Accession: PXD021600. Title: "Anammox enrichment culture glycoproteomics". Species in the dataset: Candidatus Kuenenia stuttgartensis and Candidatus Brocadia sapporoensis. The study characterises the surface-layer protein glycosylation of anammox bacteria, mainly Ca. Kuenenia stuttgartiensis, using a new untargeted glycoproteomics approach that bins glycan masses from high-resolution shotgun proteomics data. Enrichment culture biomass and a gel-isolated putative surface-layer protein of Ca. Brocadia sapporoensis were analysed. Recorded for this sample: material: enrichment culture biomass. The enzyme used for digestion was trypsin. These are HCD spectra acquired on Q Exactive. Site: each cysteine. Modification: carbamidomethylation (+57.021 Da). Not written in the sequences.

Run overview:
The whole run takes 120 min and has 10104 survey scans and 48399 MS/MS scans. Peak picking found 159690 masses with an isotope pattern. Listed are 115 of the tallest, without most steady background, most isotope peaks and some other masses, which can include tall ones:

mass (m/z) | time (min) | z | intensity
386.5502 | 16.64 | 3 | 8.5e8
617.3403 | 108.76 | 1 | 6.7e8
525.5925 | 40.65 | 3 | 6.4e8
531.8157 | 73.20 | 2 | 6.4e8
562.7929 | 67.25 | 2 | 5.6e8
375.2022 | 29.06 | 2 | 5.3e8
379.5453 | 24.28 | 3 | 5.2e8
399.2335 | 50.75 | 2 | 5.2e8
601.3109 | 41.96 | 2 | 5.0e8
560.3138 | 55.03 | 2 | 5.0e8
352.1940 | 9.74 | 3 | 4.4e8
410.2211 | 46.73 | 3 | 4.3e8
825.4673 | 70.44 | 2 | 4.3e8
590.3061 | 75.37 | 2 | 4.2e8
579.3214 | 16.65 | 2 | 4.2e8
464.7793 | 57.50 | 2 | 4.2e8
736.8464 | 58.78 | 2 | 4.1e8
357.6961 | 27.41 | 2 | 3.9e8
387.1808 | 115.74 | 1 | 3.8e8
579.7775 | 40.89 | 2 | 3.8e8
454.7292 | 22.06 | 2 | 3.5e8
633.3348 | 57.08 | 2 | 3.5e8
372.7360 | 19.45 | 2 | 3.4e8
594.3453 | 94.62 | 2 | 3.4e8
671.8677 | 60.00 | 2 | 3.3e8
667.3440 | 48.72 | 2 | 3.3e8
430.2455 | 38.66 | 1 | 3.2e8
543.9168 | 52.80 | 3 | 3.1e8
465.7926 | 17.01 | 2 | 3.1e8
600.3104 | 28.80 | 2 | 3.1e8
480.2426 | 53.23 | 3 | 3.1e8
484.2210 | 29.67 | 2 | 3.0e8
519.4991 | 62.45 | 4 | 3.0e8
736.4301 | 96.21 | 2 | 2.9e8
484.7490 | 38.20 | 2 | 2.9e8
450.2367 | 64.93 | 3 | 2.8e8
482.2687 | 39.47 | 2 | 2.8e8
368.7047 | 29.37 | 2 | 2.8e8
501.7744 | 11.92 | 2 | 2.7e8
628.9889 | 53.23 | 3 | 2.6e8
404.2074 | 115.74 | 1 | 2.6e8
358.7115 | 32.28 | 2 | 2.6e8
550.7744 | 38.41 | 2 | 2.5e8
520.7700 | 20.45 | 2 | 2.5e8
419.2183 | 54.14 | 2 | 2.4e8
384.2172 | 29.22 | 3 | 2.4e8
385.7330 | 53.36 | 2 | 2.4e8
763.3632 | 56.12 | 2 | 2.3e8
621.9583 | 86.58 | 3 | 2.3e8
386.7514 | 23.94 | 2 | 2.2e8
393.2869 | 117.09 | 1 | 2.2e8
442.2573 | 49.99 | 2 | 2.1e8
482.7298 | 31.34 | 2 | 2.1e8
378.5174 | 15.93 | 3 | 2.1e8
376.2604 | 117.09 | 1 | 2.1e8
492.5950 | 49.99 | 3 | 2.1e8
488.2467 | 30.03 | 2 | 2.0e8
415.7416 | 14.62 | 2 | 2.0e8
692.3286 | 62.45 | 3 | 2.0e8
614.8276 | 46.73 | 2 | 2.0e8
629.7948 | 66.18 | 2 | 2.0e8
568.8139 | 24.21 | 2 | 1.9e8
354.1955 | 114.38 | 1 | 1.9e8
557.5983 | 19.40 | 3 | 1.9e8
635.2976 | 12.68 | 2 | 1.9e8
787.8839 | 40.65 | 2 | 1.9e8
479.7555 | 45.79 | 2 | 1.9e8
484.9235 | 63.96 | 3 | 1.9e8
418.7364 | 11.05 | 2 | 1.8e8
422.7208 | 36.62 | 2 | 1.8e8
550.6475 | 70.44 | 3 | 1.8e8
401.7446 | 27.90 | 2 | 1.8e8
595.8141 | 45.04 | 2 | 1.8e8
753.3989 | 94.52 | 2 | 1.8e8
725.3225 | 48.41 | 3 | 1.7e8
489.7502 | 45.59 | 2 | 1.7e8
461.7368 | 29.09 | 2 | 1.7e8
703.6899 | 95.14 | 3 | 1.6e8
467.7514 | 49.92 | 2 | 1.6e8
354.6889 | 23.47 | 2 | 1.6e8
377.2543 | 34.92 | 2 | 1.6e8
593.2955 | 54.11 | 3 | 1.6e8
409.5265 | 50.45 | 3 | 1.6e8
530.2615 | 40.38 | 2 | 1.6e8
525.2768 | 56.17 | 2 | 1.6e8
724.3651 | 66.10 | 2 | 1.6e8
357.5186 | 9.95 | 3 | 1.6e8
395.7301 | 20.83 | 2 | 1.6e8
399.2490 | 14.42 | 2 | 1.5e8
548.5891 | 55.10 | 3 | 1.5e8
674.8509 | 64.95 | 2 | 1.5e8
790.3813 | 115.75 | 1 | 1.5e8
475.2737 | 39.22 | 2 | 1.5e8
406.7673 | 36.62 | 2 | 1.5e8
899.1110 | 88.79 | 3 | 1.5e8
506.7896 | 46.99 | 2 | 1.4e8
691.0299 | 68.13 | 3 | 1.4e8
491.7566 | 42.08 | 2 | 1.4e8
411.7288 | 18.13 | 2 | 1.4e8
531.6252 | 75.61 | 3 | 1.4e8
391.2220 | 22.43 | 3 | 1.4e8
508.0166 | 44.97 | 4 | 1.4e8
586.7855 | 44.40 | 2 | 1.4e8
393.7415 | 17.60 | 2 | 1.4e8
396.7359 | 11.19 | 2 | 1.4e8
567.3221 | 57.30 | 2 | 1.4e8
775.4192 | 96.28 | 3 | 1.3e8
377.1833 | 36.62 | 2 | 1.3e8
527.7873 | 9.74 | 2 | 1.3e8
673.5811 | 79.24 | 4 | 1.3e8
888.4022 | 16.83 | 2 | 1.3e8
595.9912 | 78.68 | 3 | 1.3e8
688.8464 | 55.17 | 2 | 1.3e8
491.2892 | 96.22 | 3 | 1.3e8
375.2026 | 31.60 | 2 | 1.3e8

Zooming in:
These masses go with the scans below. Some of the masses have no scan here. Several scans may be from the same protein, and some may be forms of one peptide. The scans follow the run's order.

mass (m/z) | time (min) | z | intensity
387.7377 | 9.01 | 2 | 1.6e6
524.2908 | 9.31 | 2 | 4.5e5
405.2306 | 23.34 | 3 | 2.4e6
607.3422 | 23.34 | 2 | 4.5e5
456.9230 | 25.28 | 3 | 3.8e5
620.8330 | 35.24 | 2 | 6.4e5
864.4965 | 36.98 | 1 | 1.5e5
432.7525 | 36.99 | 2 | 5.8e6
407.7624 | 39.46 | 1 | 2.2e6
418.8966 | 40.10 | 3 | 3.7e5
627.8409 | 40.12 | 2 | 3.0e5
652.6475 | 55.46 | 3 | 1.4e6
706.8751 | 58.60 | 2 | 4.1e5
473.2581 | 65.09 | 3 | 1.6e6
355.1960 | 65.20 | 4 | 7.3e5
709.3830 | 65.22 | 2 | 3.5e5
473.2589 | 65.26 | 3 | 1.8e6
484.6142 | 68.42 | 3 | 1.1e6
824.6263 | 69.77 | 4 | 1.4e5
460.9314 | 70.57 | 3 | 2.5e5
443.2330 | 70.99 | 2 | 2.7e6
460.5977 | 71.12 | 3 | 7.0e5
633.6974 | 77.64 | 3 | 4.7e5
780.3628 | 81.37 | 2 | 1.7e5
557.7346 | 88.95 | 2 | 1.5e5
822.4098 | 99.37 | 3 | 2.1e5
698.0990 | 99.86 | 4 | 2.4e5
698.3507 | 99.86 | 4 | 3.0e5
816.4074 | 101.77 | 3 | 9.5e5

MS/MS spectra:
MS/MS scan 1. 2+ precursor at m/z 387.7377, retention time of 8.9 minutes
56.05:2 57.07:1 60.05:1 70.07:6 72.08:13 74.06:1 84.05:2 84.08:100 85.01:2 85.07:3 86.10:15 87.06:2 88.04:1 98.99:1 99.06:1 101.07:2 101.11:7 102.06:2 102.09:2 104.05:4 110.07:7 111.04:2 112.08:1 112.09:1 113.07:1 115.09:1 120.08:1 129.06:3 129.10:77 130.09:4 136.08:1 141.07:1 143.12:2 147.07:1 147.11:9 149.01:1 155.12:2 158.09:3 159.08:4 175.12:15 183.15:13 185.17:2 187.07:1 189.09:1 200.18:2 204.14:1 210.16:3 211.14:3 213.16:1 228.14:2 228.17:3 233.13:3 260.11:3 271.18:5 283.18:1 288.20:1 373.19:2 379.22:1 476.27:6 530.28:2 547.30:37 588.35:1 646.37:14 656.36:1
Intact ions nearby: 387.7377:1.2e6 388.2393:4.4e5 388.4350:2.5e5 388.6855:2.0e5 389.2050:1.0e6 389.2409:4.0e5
Peak labels:
175.12	y1 +R
288.20	y2 +L
476.27	y4 +GM
547.30	y5 +A
646.37	y6 +V
228.17	b2 +KV
158.09	y1-NH3
271.18	y2-NH3
530.28	y5-NH3
210.16	b2-H2O
211.14	b2-NH3
101.11	a1
200.18	a2
379.22	prec-NH3(2+)
228.14	int. VAG
260.11	int. AGM
373.19	int. AGML
72.08	imm V
84.08	imm K-NH3
86.10	imm L/I
104.05	imm M
112.09	imm R-NH3
Peptide: KVAGMLR
Estimated confidence: secure

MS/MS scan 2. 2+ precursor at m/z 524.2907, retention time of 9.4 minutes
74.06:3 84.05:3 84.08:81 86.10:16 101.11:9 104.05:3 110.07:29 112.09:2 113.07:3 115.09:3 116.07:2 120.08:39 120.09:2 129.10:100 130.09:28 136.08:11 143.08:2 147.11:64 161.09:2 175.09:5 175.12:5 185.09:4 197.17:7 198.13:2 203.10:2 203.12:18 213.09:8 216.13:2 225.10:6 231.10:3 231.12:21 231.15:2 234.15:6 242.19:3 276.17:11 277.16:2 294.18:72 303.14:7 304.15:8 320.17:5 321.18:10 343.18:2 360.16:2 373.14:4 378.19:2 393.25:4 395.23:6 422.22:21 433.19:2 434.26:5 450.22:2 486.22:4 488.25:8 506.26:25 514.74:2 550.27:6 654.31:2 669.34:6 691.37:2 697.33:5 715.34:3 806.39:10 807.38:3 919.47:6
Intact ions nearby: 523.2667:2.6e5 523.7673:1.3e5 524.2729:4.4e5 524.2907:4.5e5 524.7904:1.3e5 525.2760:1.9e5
Peak labels:
147.11	y1 +K
234.15	y2 +S
321.18	y3 +S
434.26	y4 +L
691.37	y6 +QE
806.39	y7 +D
919.47	y8 +I
242.19	b2 +KI
129.10	y1-H2O
130.09	y1-NH3
216.13	y2-H2O
304.15	y3-NH3
101.11	a1
373.14	int. DQE
486.22	int. IDQE
84.05	imm E-H2O
84.08	imm K-NH3
86.10	imm L/I
Peptide: KIDQELSSK
Estimated confidence: secure

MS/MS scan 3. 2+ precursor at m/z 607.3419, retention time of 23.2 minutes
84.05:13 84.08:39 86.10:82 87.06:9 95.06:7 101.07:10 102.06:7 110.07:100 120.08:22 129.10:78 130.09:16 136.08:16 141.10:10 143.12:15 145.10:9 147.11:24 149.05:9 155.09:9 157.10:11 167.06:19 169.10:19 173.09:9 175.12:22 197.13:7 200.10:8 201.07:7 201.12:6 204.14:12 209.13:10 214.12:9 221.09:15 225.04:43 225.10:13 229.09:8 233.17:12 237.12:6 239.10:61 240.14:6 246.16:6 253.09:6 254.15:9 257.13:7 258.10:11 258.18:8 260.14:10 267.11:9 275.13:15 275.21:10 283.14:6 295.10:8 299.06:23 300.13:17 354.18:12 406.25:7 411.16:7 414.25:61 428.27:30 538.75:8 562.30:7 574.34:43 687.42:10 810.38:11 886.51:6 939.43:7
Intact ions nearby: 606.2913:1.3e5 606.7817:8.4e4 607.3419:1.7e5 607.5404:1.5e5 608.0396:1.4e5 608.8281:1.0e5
Peak labels:
147.11	y1 +K
275.21	y2 +K
406.25	y3 +M
574.34	y5 +PA
687.42	y6 +I
886.51	y8 +AQ
157.10	b2 +VG
214.12	b3 +G
130.09	y1-NH3
258.18	y2-NH3
129.10	a2
229.09	int. GGN
300.13	int. GGNA
84.05	imm Q-NH3
84.08	imm K-NH3
86.10	imm L/I
87.06	imm N
101.07	imm Q
Peptide: VGGNAQIPAMKK
Estimated confidence: secure

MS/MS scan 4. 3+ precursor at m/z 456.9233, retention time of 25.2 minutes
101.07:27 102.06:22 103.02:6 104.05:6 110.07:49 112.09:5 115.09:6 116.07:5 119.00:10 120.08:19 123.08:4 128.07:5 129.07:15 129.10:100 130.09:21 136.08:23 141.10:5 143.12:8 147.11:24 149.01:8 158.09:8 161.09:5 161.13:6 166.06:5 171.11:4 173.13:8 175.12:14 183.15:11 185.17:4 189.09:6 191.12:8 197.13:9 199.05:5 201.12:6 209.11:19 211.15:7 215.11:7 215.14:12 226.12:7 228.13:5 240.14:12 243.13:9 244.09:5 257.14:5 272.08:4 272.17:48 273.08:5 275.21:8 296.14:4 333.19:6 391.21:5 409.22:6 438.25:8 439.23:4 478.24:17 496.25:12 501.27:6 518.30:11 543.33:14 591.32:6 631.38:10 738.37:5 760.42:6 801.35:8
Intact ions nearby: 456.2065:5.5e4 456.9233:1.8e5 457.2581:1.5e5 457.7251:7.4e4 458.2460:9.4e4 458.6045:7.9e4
Peak labels:
147.11	y1 +K
275.21	y2 +K
518.30	y4 +NE
631.38	y5 +I
760.42	y6 +E
209.11	b2 +HA
296.14	b3 +S
409.22	b4 +I
496.25	b5 +S
129.10	y1-H2O
130.09	y1-NH3
501.27	y4-NH3
391.21	b4-H2O
478.24	b5-H2O
591.32	b6-H2O
102.06	imm E
110.07	imm H
Peptide: HASISLEINEKK
Estimated confidence: secure

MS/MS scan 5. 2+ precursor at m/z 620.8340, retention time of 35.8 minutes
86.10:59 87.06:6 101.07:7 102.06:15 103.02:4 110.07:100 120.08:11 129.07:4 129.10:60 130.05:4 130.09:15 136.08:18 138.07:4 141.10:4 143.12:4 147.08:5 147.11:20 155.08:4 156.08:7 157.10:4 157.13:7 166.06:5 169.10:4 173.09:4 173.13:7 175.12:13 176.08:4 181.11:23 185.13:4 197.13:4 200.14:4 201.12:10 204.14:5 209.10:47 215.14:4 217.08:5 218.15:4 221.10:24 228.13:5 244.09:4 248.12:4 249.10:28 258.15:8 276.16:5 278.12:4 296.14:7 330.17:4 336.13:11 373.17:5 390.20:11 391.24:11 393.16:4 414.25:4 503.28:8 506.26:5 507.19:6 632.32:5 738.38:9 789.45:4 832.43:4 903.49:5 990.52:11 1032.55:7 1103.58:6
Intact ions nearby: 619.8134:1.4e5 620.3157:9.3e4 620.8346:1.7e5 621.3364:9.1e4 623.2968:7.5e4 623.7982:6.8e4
Compared with scan 4, the neutral mass is about 128.09 Da lighter. Recurring here: that scan's b2, b3 and y1. Shifted by that mass: that scan's y4 to 390.20 (y3 here), y5 to 503.28 (y4 here), y6 to 632.32 (y5 here).
Peak labels:
147.11	y1 +K
276.16	y2 +E
390.20	y3 +N
503.28	y4 +I
632.32	y5 +E
832.43	y7 +SL
1032.55	y9 +SI
1103.58	y10 +A
209.10	b2 +HA
296.14	b3 +S
738.38	b7
129.10	y1-H2O
130.09	y1-NH3
258.15	y2-H2O
373.17	y3-NH3
278.12	b3-H2O
181.11	a2
173.13	int. SI-CO
200.14	int. IN-CO
201.12	int. SI
228.13	int. IN
244.09	int. NE
330.17	int. SLE
86.10	imm L/I
87.06	imm N
102.06	imm E
110.07	imm H
Peptide: HASISLEINEK
Estimated confidence: secure

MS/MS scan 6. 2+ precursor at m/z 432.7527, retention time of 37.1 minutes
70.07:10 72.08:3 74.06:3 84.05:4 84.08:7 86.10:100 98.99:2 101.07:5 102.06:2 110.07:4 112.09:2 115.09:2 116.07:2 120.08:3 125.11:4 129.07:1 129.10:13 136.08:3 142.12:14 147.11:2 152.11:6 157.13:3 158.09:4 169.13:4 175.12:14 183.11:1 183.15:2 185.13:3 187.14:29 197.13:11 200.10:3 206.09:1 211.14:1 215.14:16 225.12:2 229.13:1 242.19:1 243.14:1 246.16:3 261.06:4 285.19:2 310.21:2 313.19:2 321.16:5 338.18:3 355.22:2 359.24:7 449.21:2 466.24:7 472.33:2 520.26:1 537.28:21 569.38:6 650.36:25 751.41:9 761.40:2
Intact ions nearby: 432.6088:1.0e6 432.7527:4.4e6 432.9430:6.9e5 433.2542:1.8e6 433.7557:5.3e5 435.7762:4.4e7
Peak labels:
175.12	y1 +R
338.18	y2 +Y
466.24	y3 +Q
537.28	y4 +A
650.36	y5 +L
751.41	y6 +T
215.14	b2 +LT
158.09	y1-NH3
321.16	y2-NH3
449.21	y3-NH3
520.26	y4-NH3
197.13	b2-H2O
310.21	b3-H2O
187.14	a2
157.13	int. LA-CO
185.13	int. LA
200.10	int. AQ
313.19	int. LAQ
74.06	imm T
84.05	imm Q-NH3
86.10	imm L/I
101.07	imm Q
112.09	imm R-NH3
136.08	imm Y
Peptide: LTLAQYR
Estimated confidence: secure

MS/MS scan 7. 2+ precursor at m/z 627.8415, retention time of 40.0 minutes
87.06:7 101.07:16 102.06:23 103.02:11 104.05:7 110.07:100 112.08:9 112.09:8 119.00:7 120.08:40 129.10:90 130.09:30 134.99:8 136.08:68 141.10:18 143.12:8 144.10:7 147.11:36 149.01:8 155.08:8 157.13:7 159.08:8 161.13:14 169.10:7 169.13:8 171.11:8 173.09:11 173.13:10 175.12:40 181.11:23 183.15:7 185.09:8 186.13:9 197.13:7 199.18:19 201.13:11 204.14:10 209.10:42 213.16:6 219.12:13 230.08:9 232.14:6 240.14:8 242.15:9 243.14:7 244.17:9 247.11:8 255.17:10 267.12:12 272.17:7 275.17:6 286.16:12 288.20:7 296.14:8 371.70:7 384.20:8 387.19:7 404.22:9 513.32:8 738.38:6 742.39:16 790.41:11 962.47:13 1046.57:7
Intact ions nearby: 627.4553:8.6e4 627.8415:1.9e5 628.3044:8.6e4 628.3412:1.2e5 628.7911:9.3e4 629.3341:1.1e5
Relative to scan 5, the neutral mass is about 14.02 Da heavier. Recurring here: that scan's b2, b3, b7 and y1. Moved by the same mass: that scan's y3 to 404.22, y9 to 1046.57.
Peak labels:
147.11	y1 +K
404.22	y3 +NE[Methyl]
1046.57	y9
209.10	b2 +HA
296.14	b3 +S
738.38	b7
129.10	y1-H2O
130.09	y1-NH3
387.19	y3-NH3
181.11	a2
87.06	imm N
102.06	imm E
110.07	imm H
Peptide: HASISLEINE[Methyl]K
Estimated confidence: probable

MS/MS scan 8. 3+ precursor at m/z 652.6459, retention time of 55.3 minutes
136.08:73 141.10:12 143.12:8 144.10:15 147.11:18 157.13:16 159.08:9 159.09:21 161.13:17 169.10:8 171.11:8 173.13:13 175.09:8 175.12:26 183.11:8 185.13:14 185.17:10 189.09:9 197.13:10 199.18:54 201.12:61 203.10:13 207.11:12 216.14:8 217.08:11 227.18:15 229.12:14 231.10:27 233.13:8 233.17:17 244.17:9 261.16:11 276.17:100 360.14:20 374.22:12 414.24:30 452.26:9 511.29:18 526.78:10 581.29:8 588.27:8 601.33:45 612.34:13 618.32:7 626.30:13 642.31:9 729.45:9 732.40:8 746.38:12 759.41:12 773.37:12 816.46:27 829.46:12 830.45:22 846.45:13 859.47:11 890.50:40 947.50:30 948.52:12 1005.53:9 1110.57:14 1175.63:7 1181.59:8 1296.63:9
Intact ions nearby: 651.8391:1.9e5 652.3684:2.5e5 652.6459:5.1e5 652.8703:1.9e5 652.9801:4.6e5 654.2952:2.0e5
Peak labels:
175.12	y1 +R
276.17	y2 +T
601.33	y5 +PID
816.46	y7 +SK
947.50	y8 +M
1110.57	y9 +Y
1181.59	y10 +A
1296.63	y11 +D
227.18	b2 +IL
199.18	a2
136.08	imm Y
Peptide: ILDTGCDAYMSKPIDTR
Estimated confidence: secure

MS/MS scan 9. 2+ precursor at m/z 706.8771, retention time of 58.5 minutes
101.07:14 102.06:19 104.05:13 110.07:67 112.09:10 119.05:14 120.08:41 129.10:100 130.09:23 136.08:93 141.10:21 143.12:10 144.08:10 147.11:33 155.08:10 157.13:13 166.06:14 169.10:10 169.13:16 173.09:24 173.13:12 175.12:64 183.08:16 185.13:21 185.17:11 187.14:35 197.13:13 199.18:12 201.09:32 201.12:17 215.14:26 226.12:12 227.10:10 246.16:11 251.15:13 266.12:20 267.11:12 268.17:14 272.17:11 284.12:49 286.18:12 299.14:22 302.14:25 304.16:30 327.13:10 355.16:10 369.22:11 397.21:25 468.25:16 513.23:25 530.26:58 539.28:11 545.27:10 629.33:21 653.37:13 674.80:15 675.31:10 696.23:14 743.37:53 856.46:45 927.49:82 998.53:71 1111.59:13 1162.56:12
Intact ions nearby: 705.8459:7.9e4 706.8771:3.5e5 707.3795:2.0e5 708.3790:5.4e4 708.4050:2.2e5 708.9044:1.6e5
Peak labels:
175.12	y1 +R
304.16	y2 +E
530.26	y4 +PE
629.33	y5 +V
743.37	y6 +N
856.46	y7 +I
927.49	y8 +A
998.53	y9 +A
201.09	b2 +EA
302.14	b3 +T
513.23	y4-NH3
183.08	b2-H2O
284.12	b3-H2O
397.21	b4-H2O
468.25	b5-H2O
539.28	b6-H2O
102.06	a1
173.09	a2
157.13	int. LA-CO
169.13	int. VP-CO
185.13	int. LA
187.14	int. TL-CO
197.13	int. VP
215.14	int. TL
227.10	int. PE
268.17	int. ATL-H2O
286.18	int. ATL
112.09	imm R-NH3
Peptide: EATLAAINVPEER
Estimated confidence: secure

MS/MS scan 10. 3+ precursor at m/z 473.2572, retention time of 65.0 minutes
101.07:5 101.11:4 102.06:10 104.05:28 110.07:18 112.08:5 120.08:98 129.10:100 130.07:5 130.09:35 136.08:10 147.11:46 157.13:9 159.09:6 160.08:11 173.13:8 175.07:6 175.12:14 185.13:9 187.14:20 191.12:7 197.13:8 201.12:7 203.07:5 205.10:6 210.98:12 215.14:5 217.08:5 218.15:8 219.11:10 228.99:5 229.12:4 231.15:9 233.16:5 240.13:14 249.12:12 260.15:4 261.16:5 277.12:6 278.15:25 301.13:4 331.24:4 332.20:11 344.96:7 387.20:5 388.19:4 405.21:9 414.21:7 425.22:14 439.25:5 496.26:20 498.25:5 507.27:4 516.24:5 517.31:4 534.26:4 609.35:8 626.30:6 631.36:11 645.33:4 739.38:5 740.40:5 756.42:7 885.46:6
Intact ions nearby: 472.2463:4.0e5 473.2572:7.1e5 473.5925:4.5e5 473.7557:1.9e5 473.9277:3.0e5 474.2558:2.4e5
Peak labels:
147.11	y1 +K
278.15	y2 +M
425.22	y3 +F
496.26	y4 +A
756.42	y6 +FL
885.46	y7 +E
645.33	y10(2+) +FEK
405.21	b3 +KFE
129.10	y1-H2O
130.09	y1-NH3
260.15	y2-H2O
739.38	y6-NH3
388.19	b3-NH3
101.11	a1
157.13	int. LA-CO
185.13	int. LA
191.12	int. AF-CO
219.11	int. AF
233.16	int. FL-CO
249.12	int. FE-CO
261.16	int. FL
277.12	int. FE
332.20	int. FLA
534.26	int. FEKE
102.06	imm E
104.05	imm M
120.08	imm F
Peptide: KFEKEFLAFMK
Estimated confidence: secure

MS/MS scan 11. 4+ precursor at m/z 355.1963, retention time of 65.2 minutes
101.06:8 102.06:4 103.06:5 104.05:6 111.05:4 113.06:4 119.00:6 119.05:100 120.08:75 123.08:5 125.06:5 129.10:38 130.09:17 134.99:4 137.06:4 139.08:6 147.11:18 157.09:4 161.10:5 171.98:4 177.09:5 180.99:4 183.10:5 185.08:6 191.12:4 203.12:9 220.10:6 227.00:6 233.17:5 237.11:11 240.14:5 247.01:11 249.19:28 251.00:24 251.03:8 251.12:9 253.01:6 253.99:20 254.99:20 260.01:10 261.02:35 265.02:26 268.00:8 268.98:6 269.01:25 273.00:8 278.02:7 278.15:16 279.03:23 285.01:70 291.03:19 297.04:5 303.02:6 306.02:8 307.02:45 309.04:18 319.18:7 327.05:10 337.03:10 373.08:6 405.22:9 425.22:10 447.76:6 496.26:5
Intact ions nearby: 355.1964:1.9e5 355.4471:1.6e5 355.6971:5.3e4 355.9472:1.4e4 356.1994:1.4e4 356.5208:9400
The same neutral mass as scan 10, in a different charge state and at about the same time. Recurring here: scan 10's b3, y1, y2, y3 and y4.
Peak labels:
147.11	y1 +K
278.15	y2 +M
425.22	y3 +F
496.26	y4 +A
405.22	b3 +KFE
129.10	y1-H2O
130.09	y1-NH3
102.06	imm E
104.05	imm M
120.08	imm F
Peptide: KFEKEFLAFMK
Estimated confidence: secure

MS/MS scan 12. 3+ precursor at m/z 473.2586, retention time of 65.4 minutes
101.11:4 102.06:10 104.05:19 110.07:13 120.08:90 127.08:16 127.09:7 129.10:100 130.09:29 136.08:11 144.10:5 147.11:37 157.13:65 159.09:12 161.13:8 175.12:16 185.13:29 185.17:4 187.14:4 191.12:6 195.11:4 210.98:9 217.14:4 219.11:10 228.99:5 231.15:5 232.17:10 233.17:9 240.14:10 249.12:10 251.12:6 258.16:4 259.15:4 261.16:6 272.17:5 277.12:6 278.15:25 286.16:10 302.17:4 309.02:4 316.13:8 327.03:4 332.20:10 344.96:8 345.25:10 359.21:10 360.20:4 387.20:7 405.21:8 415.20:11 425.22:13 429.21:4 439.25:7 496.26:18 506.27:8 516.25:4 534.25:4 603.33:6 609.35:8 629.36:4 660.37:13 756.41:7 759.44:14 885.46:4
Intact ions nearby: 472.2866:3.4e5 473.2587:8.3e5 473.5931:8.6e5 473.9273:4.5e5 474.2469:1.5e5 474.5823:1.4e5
Same neutral mass as scan 11, in a different charge state and at about the same time. Shared peaks include that scan's b3, y1, y2, y3 and y4.
Peak labels:
147.11	y1 +K
278.15	y2 +M
425.22	y3 +F
496.26	y4 +A
609.35	y5 +L
756.41	y6 +F
885.46	y7 +E
405.21	b3 +KFE
129.10	y1-H2O
130.09	y1-NH3
258.16	b2-H2O
259.15	b2-NH3
387.20	b3-H2O
101.11	a1
332.20	int. FLA
102.06	imm E
104.05	imm M
120.08	imm F
Peptide: KFEKEFLAFMK
Estimated confidence: secure

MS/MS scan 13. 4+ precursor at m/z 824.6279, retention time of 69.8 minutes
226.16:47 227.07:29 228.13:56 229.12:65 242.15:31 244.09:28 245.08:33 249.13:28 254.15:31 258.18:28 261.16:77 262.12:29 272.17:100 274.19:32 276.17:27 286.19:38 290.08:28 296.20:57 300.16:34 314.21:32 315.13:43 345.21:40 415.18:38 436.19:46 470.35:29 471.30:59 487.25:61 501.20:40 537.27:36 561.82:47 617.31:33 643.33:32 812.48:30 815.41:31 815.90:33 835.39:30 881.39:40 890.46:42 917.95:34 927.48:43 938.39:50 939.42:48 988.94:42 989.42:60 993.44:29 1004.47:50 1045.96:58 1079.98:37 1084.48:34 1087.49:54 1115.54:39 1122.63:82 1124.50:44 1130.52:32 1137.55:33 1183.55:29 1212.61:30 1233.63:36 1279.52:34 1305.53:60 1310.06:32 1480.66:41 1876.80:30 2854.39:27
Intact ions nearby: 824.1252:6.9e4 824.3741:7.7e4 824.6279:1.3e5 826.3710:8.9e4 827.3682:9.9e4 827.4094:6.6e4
Peak labels: no assignments
Peptide: unknown

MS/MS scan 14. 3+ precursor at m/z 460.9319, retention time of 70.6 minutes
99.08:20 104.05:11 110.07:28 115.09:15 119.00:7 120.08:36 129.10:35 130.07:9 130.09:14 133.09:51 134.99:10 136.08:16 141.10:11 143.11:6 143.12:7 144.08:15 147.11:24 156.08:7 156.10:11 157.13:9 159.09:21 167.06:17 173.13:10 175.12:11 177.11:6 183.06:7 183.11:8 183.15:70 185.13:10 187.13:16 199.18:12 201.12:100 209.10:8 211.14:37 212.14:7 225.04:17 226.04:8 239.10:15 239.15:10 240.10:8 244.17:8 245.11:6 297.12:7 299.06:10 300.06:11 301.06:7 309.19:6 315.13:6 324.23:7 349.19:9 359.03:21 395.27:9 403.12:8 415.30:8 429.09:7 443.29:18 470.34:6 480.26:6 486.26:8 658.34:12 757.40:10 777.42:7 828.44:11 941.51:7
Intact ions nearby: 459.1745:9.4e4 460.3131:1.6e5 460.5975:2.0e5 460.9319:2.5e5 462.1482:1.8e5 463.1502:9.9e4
Peak labels:
147.11	y1 +K
349.19	y3 +AM
486.26	y4 +H
658.34	y6 +TA
757.40	y7 +V
828.44	y8 +A
941.51	y9 +I
129.10	y1-H2O
130.09	y1-NH3
201.12	a2
324.23	int. IPI
395.27	int. PIIA
104.05	imm M
110.07	imm H
Peptide: DIPIIAVTAHAMK as its M+1 isotope
Estimated confidence: probable

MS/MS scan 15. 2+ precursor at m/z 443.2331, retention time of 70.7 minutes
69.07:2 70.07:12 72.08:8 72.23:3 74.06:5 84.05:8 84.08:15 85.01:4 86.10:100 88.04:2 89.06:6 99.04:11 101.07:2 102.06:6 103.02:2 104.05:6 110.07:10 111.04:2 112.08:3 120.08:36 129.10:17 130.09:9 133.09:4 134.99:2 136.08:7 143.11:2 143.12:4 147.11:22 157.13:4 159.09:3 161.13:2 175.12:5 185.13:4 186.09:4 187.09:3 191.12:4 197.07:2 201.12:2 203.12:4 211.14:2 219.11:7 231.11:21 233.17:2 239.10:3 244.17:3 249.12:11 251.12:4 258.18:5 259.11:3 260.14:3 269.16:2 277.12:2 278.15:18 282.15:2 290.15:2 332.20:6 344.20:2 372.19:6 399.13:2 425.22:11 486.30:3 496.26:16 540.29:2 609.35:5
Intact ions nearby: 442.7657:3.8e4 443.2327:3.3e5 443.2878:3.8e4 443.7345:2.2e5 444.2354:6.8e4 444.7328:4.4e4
Compared with scan 10, the neutral mass is about 532.30 Da lighter. The peaks in common include that scan's y1, y2, y3 and y4.
Peak labels:
147.11	y1 +K
278.15	y2 +M
425.22	y3 +F
496.26	y4 +A
609.35	y5 +L
277.12	b2 +EF
129.10	y1-H2O
130.09	y1-NH3
260.14	y2-H2O
259.11	b2-H2O
372.19	b3-H2O
102.06	a1
249.12	a2
157.13	int. LA-CO
185.13	int. LA
191.12	int. AF-CO
219.11	int. AF
332.20	int. FLA
84.05	imm E-H2O
84.08	imm K-NH3
86.10	imm L/I
104.05	imm M
120.08	imm F
Peptide: EFLAFMK
Estimated confidence: secure

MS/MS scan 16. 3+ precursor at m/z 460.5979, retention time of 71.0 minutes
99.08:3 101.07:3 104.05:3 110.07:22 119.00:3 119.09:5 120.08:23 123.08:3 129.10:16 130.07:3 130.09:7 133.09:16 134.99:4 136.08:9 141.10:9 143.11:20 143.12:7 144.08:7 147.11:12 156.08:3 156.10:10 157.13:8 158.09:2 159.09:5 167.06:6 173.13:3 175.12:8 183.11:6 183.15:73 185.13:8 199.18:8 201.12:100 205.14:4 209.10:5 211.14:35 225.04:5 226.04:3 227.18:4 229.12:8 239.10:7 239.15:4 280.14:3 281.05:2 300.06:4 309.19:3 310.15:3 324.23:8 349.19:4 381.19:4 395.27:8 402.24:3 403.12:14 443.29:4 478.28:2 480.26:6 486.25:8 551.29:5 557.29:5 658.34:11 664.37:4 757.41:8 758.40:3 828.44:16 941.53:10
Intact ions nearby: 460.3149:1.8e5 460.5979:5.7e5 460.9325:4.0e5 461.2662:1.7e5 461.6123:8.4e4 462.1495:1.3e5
Peak labels:
147.11	y1 +K
349.19	y3 +AM
486.25	y4 +H
557.29	y5 +A
658.34	y6 +T
757.41	y7 +V
828.44	y8 +A
941.53	y9 +I
229.12	b2 +DI
129.10	y1-H2O
130.09	y1-NH3
201.12	a2
280.14	int. AHA
310.15	int. TAH
324.23	int. IPI
381.19	int. TAHA
395.27	int. PIIA
104.05	imm M
110.07	imm H
Peptide: DIPIIAVTAHAMK
Estimated confidence: secure

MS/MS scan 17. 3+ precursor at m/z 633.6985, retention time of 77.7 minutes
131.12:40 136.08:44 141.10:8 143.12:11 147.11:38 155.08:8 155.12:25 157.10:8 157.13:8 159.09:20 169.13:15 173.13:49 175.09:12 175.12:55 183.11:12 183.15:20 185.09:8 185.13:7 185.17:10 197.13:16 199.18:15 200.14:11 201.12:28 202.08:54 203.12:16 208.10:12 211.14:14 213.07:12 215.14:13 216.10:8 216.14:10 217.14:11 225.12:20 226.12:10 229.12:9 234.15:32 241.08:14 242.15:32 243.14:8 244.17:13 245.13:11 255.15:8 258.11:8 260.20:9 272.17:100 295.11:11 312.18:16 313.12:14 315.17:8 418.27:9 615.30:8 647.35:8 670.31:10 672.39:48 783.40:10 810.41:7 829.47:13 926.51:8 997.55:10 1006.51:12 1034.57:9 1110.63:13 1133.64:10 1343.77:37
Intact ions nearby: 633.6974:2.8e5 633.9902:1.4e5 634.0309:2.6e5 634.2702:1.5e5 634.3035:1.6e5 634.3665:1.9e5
Peak labels:
147.11	y1 +K
234.15	y2 +S
418.27	y4 +AL
1034.57	y9
1133.64	y10 +V
1343.77	y12 +PL
672.39	y12(2+)
829.47	y15(2+) +SNL
242.15	b2 +LQ
216.14	y2-H2O
201.12	y4-NH3(2+)
225.12	b2-NH3
315.17	int. SNL
Peptide: LQSNLPLVSRPFEALSK
Estimated confidence: probable

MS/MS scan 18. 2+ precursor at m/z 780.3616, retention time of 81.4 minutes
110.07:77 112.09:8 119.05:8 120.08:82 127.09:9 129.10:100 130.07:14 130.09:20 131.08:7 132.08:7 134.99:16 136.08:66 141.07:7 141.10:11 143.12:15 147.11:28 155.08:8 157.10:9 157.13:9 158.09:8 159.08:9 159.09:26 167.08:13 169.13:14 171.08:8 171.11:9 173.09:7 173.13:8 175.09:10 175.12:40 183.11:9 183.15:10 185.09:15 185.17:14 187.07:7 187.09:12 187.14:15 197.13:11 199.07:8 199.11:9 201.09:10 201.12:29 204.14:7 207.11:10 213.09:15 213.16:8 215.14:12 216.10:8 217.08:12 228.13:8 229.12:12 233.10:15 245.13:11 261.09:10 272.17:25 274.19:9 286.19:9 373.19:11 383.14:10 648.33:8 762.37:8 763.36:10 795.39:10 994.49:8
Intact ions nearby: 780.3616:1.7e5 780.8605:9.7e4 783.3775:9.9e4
Peak labels:
147.11	y1 +K
648.33	y6
795.39	y7 +F
994.49	y9 +AQ
261.09	b2 +EM
129.10	y1-H2O
130.09	y1-NH3
233.10	a2
120.08	imm F
Peptide: EMASFAQFGSELDK
Estimated confidence: favoured

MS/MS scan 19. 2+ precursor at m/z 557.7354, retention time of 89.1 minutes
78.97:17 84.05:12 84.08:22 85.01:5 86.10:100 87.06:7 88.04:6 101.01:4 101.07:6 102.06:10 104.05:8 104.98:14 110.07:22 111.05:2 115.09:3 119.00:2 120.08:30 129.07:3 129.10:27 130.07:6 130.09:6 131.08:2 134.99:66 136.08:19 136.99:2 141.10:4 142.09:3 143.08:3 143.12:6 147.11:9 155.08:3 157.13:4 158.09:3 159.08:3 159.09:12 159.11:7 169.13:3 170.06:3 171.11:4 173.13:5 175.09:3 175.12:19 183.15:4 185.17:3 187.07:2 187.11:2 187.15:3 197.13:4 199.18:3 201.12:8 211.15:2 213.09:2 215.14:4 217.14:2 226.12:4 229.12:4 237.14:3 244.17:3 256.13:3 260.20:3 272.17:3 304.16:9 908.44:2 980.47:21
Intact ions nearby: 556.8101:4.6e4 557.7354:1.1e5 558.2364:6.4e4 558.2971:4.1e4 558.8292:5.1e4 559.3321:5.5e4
Peak labels: no assignments
Peptide: unidentified

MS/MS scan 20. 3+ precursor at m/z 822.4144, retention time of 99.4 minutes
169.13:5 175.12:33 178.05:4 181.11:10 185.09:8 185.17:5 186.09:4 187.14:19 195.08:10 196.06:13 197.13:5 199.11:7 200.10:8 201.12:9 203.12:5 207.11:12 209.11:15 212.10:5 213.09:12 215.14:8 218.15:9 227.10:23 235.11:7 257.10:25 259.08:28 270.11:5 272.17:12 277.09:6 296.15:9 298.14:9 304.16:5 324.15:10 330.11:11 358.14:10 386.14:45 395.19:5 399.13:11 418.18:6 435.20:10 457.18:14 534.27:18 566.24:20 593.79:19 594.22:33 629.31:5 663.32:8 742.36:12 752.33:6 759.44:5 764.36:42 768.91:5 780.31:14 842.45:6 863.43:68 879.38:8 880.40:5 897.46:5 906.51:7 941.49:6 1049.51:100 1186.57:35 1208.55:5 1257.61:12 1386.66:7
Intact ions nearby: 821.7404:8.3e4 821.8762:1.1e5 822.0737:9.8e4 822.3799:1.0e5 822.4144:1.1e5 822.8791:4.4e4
Peak labels:
218.15	y2 +AK
759.44	y7
906.51	y8 +F
941.49	y17(2+)
277.09	b2 +EM[Oxidation]
201.12	y2-NH3
897.46	y16-NH3(2+)
213.09	b2-CH4SO
259.08	b2-H2O
330.11	b3-H2O
Peptide: EM[Oxidation]ASFAQFGSELDKFTQAQIAK as its M+2 isotope
Estimated confidence: uncertain

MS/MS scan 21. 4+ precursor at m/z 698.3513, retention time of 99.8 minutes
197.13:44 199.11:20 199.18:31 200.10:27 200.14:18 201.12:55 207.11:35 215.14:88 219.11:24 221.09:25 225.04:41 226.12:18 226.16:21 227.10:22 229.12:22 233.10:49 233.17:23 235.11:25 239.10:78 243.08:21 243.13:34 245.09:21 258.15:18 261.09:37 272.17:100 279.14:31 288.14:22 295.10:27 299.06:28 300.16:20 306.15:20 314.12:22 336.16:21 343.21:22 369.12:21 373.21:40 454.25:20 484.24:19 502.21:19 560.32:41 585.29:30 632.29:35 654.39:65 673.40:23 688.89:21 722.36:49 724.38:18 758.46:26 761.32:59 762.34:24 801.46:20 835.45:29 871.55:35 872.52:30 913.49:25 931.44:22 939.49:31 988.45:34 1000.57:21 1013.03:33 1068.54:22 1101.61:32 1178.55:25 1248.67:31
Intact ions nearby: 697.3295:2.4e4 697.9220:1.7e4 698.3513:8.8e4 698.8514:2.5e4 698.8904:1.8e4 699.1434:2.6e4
Peak labels:
560.32	y5
673.40	y6 +I
801.46	y7 +Q
1000.57	y9 +QA
1101.61	y10 +T
1248.67	y11 +F
688.89	y12(2+) +K
939.49	y17(2+)
1013.03	y18(2+) +F
261.09	b2 +EM
1068.54	y19-NH3(2+)
243.08	b2-H2O
314.12	b3-H2O
233.10	a2
288.14	int. ASF-H2O
306.15	int. ASF
Peptide: EMASFAQFGSELDKFTQAQIAKGER as its M+1 isotope
Estimated confidence: probable

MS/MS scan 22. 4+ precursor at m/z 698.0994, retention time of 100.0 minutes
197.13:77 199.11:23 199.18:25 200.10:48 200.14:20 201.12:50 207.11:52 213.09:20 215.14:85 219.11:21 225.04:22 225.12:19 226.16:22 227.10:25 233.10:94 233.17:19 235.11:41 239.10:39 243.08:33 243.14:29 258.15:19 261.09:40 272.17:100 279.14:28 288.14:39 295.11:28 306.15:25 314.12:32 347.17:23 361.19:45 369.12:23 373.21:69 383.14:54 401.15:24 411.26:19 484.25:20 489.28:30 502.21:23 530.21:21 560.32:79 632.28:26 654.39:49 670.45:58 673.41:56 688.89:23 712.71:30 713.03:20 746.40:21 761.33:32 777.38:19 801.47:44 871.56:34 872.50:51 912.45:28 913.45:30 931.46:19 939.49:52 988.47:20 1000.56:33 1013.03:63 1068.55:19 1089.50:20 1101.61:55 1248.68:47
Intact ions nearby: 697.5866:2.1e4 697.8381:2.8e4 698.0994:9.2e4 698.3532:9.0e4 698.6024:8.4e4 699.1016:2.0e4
Peak labels:
361.19	y3 +GER
489.28	y4 +K
560.32	y5 +A
673.41	y6 +I
801.47	y7 +Q
872.50	y8 +A
1000.56	y9 +Q
1101.61	y10 +T
1248.68	y11 +F
688.89	y12(2+) +K
746.40	y13(2+) +D
939.49	y17(2+)
1013.03	y18(2+) +F
261.09	b2 +EM
1068.55	y19-NH3(2+)
243.08	b2-H2O
314.12	b3-H2O
401.15	b4-H2O
233.10	a2
288.14	int. ASF-H2O
306.15	int. ASF
347.17	int. FAQ
Peptide: EMASFAQFGSELDKFTQAQIAKGER
Estimated confidence: secure

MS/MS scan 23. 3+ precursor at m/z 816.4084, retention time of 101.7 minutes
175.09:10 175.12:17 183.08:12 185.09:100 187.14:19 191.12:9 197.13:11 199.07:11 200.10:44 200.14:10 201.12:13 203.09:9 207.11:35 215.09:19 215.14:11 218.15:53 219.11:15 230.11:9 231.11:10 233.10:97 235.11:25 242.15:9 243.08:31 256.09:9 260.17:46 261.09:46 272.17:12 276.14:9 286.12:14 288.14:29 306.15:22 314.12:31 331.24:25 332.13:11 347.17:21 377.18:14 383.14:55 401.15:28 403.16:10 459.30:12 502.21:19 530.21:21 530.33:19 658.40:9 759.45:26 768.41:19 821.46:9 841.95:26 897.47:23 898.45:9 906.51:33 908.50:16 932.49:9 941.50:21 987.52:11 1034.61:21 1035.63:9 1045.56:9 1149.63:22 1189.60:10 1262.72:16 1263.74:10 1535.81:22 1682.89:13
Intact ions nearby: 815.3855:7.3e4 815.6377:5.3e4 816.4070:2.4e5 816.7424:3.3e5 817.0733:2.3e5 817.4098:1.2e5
Compared with scan 22, the neutral mass is about 342.17 Da lighter. The peaks in common include scan 22's b2. Shifted by that mass: scan 22's y5 to 218.15 (y2 here), y6 to 331.24 (y3 here), y7 to 459.30 (y4 here), y8 to 530.33 (y5 here), y9 to 658.40 (y6 here).
Peak labels:
218.15	y2 +AK
331.24	y3 +I
459.30	y4 +Q
530.33	y5 +A
658.40	y6 +Q
759.45	y7 +T
906.51	y8 +F
1034.61	y9 +K
1149.63	y10 +D
1262.72	y11 +L
1535.81	y14 +GSE
768.41	y14(2+)
1682.89	y15 +F
841.95	y15(2+)
941.50	y17(2+) +AQ
261.09	b2 +EM
332.13	b3 +A
200.14	y2-H2O
201.12	y2-NH3
897.47	y16-NH3(2+)
932.49	y17-H2O(2+)
243.08	b2-H2O
314.12	b3-H2O
401.15	b4-H2O
233.10	a2
175.09	int. MA-CO
191.12	int. FA-CO
200.10	int. AQ
203.09	int. MA
207.11	int. SF-CO
219.11	int. FA
230.11	int. TQ
235.11	int. SF
242.15	int. QI
276.14	int. QF
288.14	int. ASF-H2O
306.15	int. ASF
347.17	int. FAQ
377.18	int. FTQ
Peptide: EMASFAQFGSELDKFTQAQIAK
Estimated confidence: secure

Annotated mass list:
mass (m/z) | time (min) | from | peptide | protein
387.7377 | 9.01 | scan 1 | KVAGMLR | atpA
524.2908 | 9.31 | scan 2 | KIDQELSSK | atpA
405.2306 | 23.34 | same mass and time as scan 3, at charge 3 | VGGNAQIPAMKK | atpA
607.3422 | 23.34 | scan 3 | VGGNAQIPAMKK | atpA
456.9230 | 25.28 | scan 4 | HASISLEINEKK | atpA
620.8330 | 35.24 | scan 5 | HASISLEINEK | atpA
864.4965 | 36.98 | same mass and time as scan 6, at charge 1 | LTLAQYR | atpA
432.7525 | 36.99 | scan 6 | LTLAQYR | atpA
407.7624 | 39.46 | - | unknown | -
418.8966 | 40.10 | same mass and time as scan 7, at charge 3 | HASISLEINE[Methyl]K | atpA
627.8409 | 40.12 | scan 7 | HASISLEINE[Methyl]K | atpA
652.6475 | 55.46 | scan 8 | ILDTGCDAYMSKPIDTR | divK
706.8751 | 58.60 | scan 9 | EATLAAINVPEER | nirD/nirG
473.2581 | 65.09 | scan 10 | KFEKEFLAFMK | atpA
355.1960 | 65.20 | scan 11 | KFEKEFLAFMK | atpA
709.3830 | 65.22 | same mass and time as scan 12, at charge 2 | KFEKEFLAFMK | atpA
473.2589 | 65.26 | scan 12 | KFEKEFLAFMK | atpA
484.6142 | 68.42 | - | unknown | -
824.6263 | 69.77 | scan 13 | unknown | -
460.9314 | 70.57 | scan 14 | DIPIIAVTAHAMK as its M+1 isotope | divK
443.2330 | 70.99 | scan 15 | EFLAFMK | atpA
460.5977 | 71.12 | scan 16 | DIPIIAVTAHAMK | divK
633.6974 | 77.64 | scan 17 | LQSNLPLVSRPFEALSK | nirD/nirG
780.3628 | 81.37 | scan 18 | EMASFAQFGSELDK (uncertain) | atpA, if the peptide is right
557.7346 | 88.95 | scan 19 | unknown | -
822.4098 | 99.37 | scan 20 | EM[Oxidation]ASFAQFGSELDKFTQAQIAK as its M+2 isotope (uncertain) | atpA, if the peptide is right
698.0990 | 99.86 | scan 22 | EMASFAQFGSELDKFTQAQIAKGER | atpA
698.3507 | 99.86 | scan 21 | EMASFAQFGSELDKFTQAQIAKGER as its M+1 isotope | atpA
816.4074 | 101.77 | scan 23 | EMASFAQFGSELDKFTQAQIAK | atpA

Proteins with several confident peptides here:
- Scans 1, 2, 3, 4, 5, 6, 7, 10, 11, 12, 15, 21, 22 and 23: 10 peptides of ATP synthase subunit alpha (atpA, Q1Q3H2, Kuenenia stuttgartiensis). These scans cover residues 366-415, 455-465 and 468-488 of its 504 residues. Scans 18 and 20 may belong here too.
- Scans 8, 14 and 16: 2 peptides of Polar-differentiation response regulator DivK (divK, Q1PXZ8, Kuenenia stuttgartiensis). These scans cover residues 77-89 and 95-111 of its 123 residues.
- Scans 9 and 17: 2 peptides of siroheme decarboxylase (nirD/nirG, Q1PXI2, Kuenenia stuttgartiensis). These scans cover residues 14-30 and 67-79 of its 155 residues.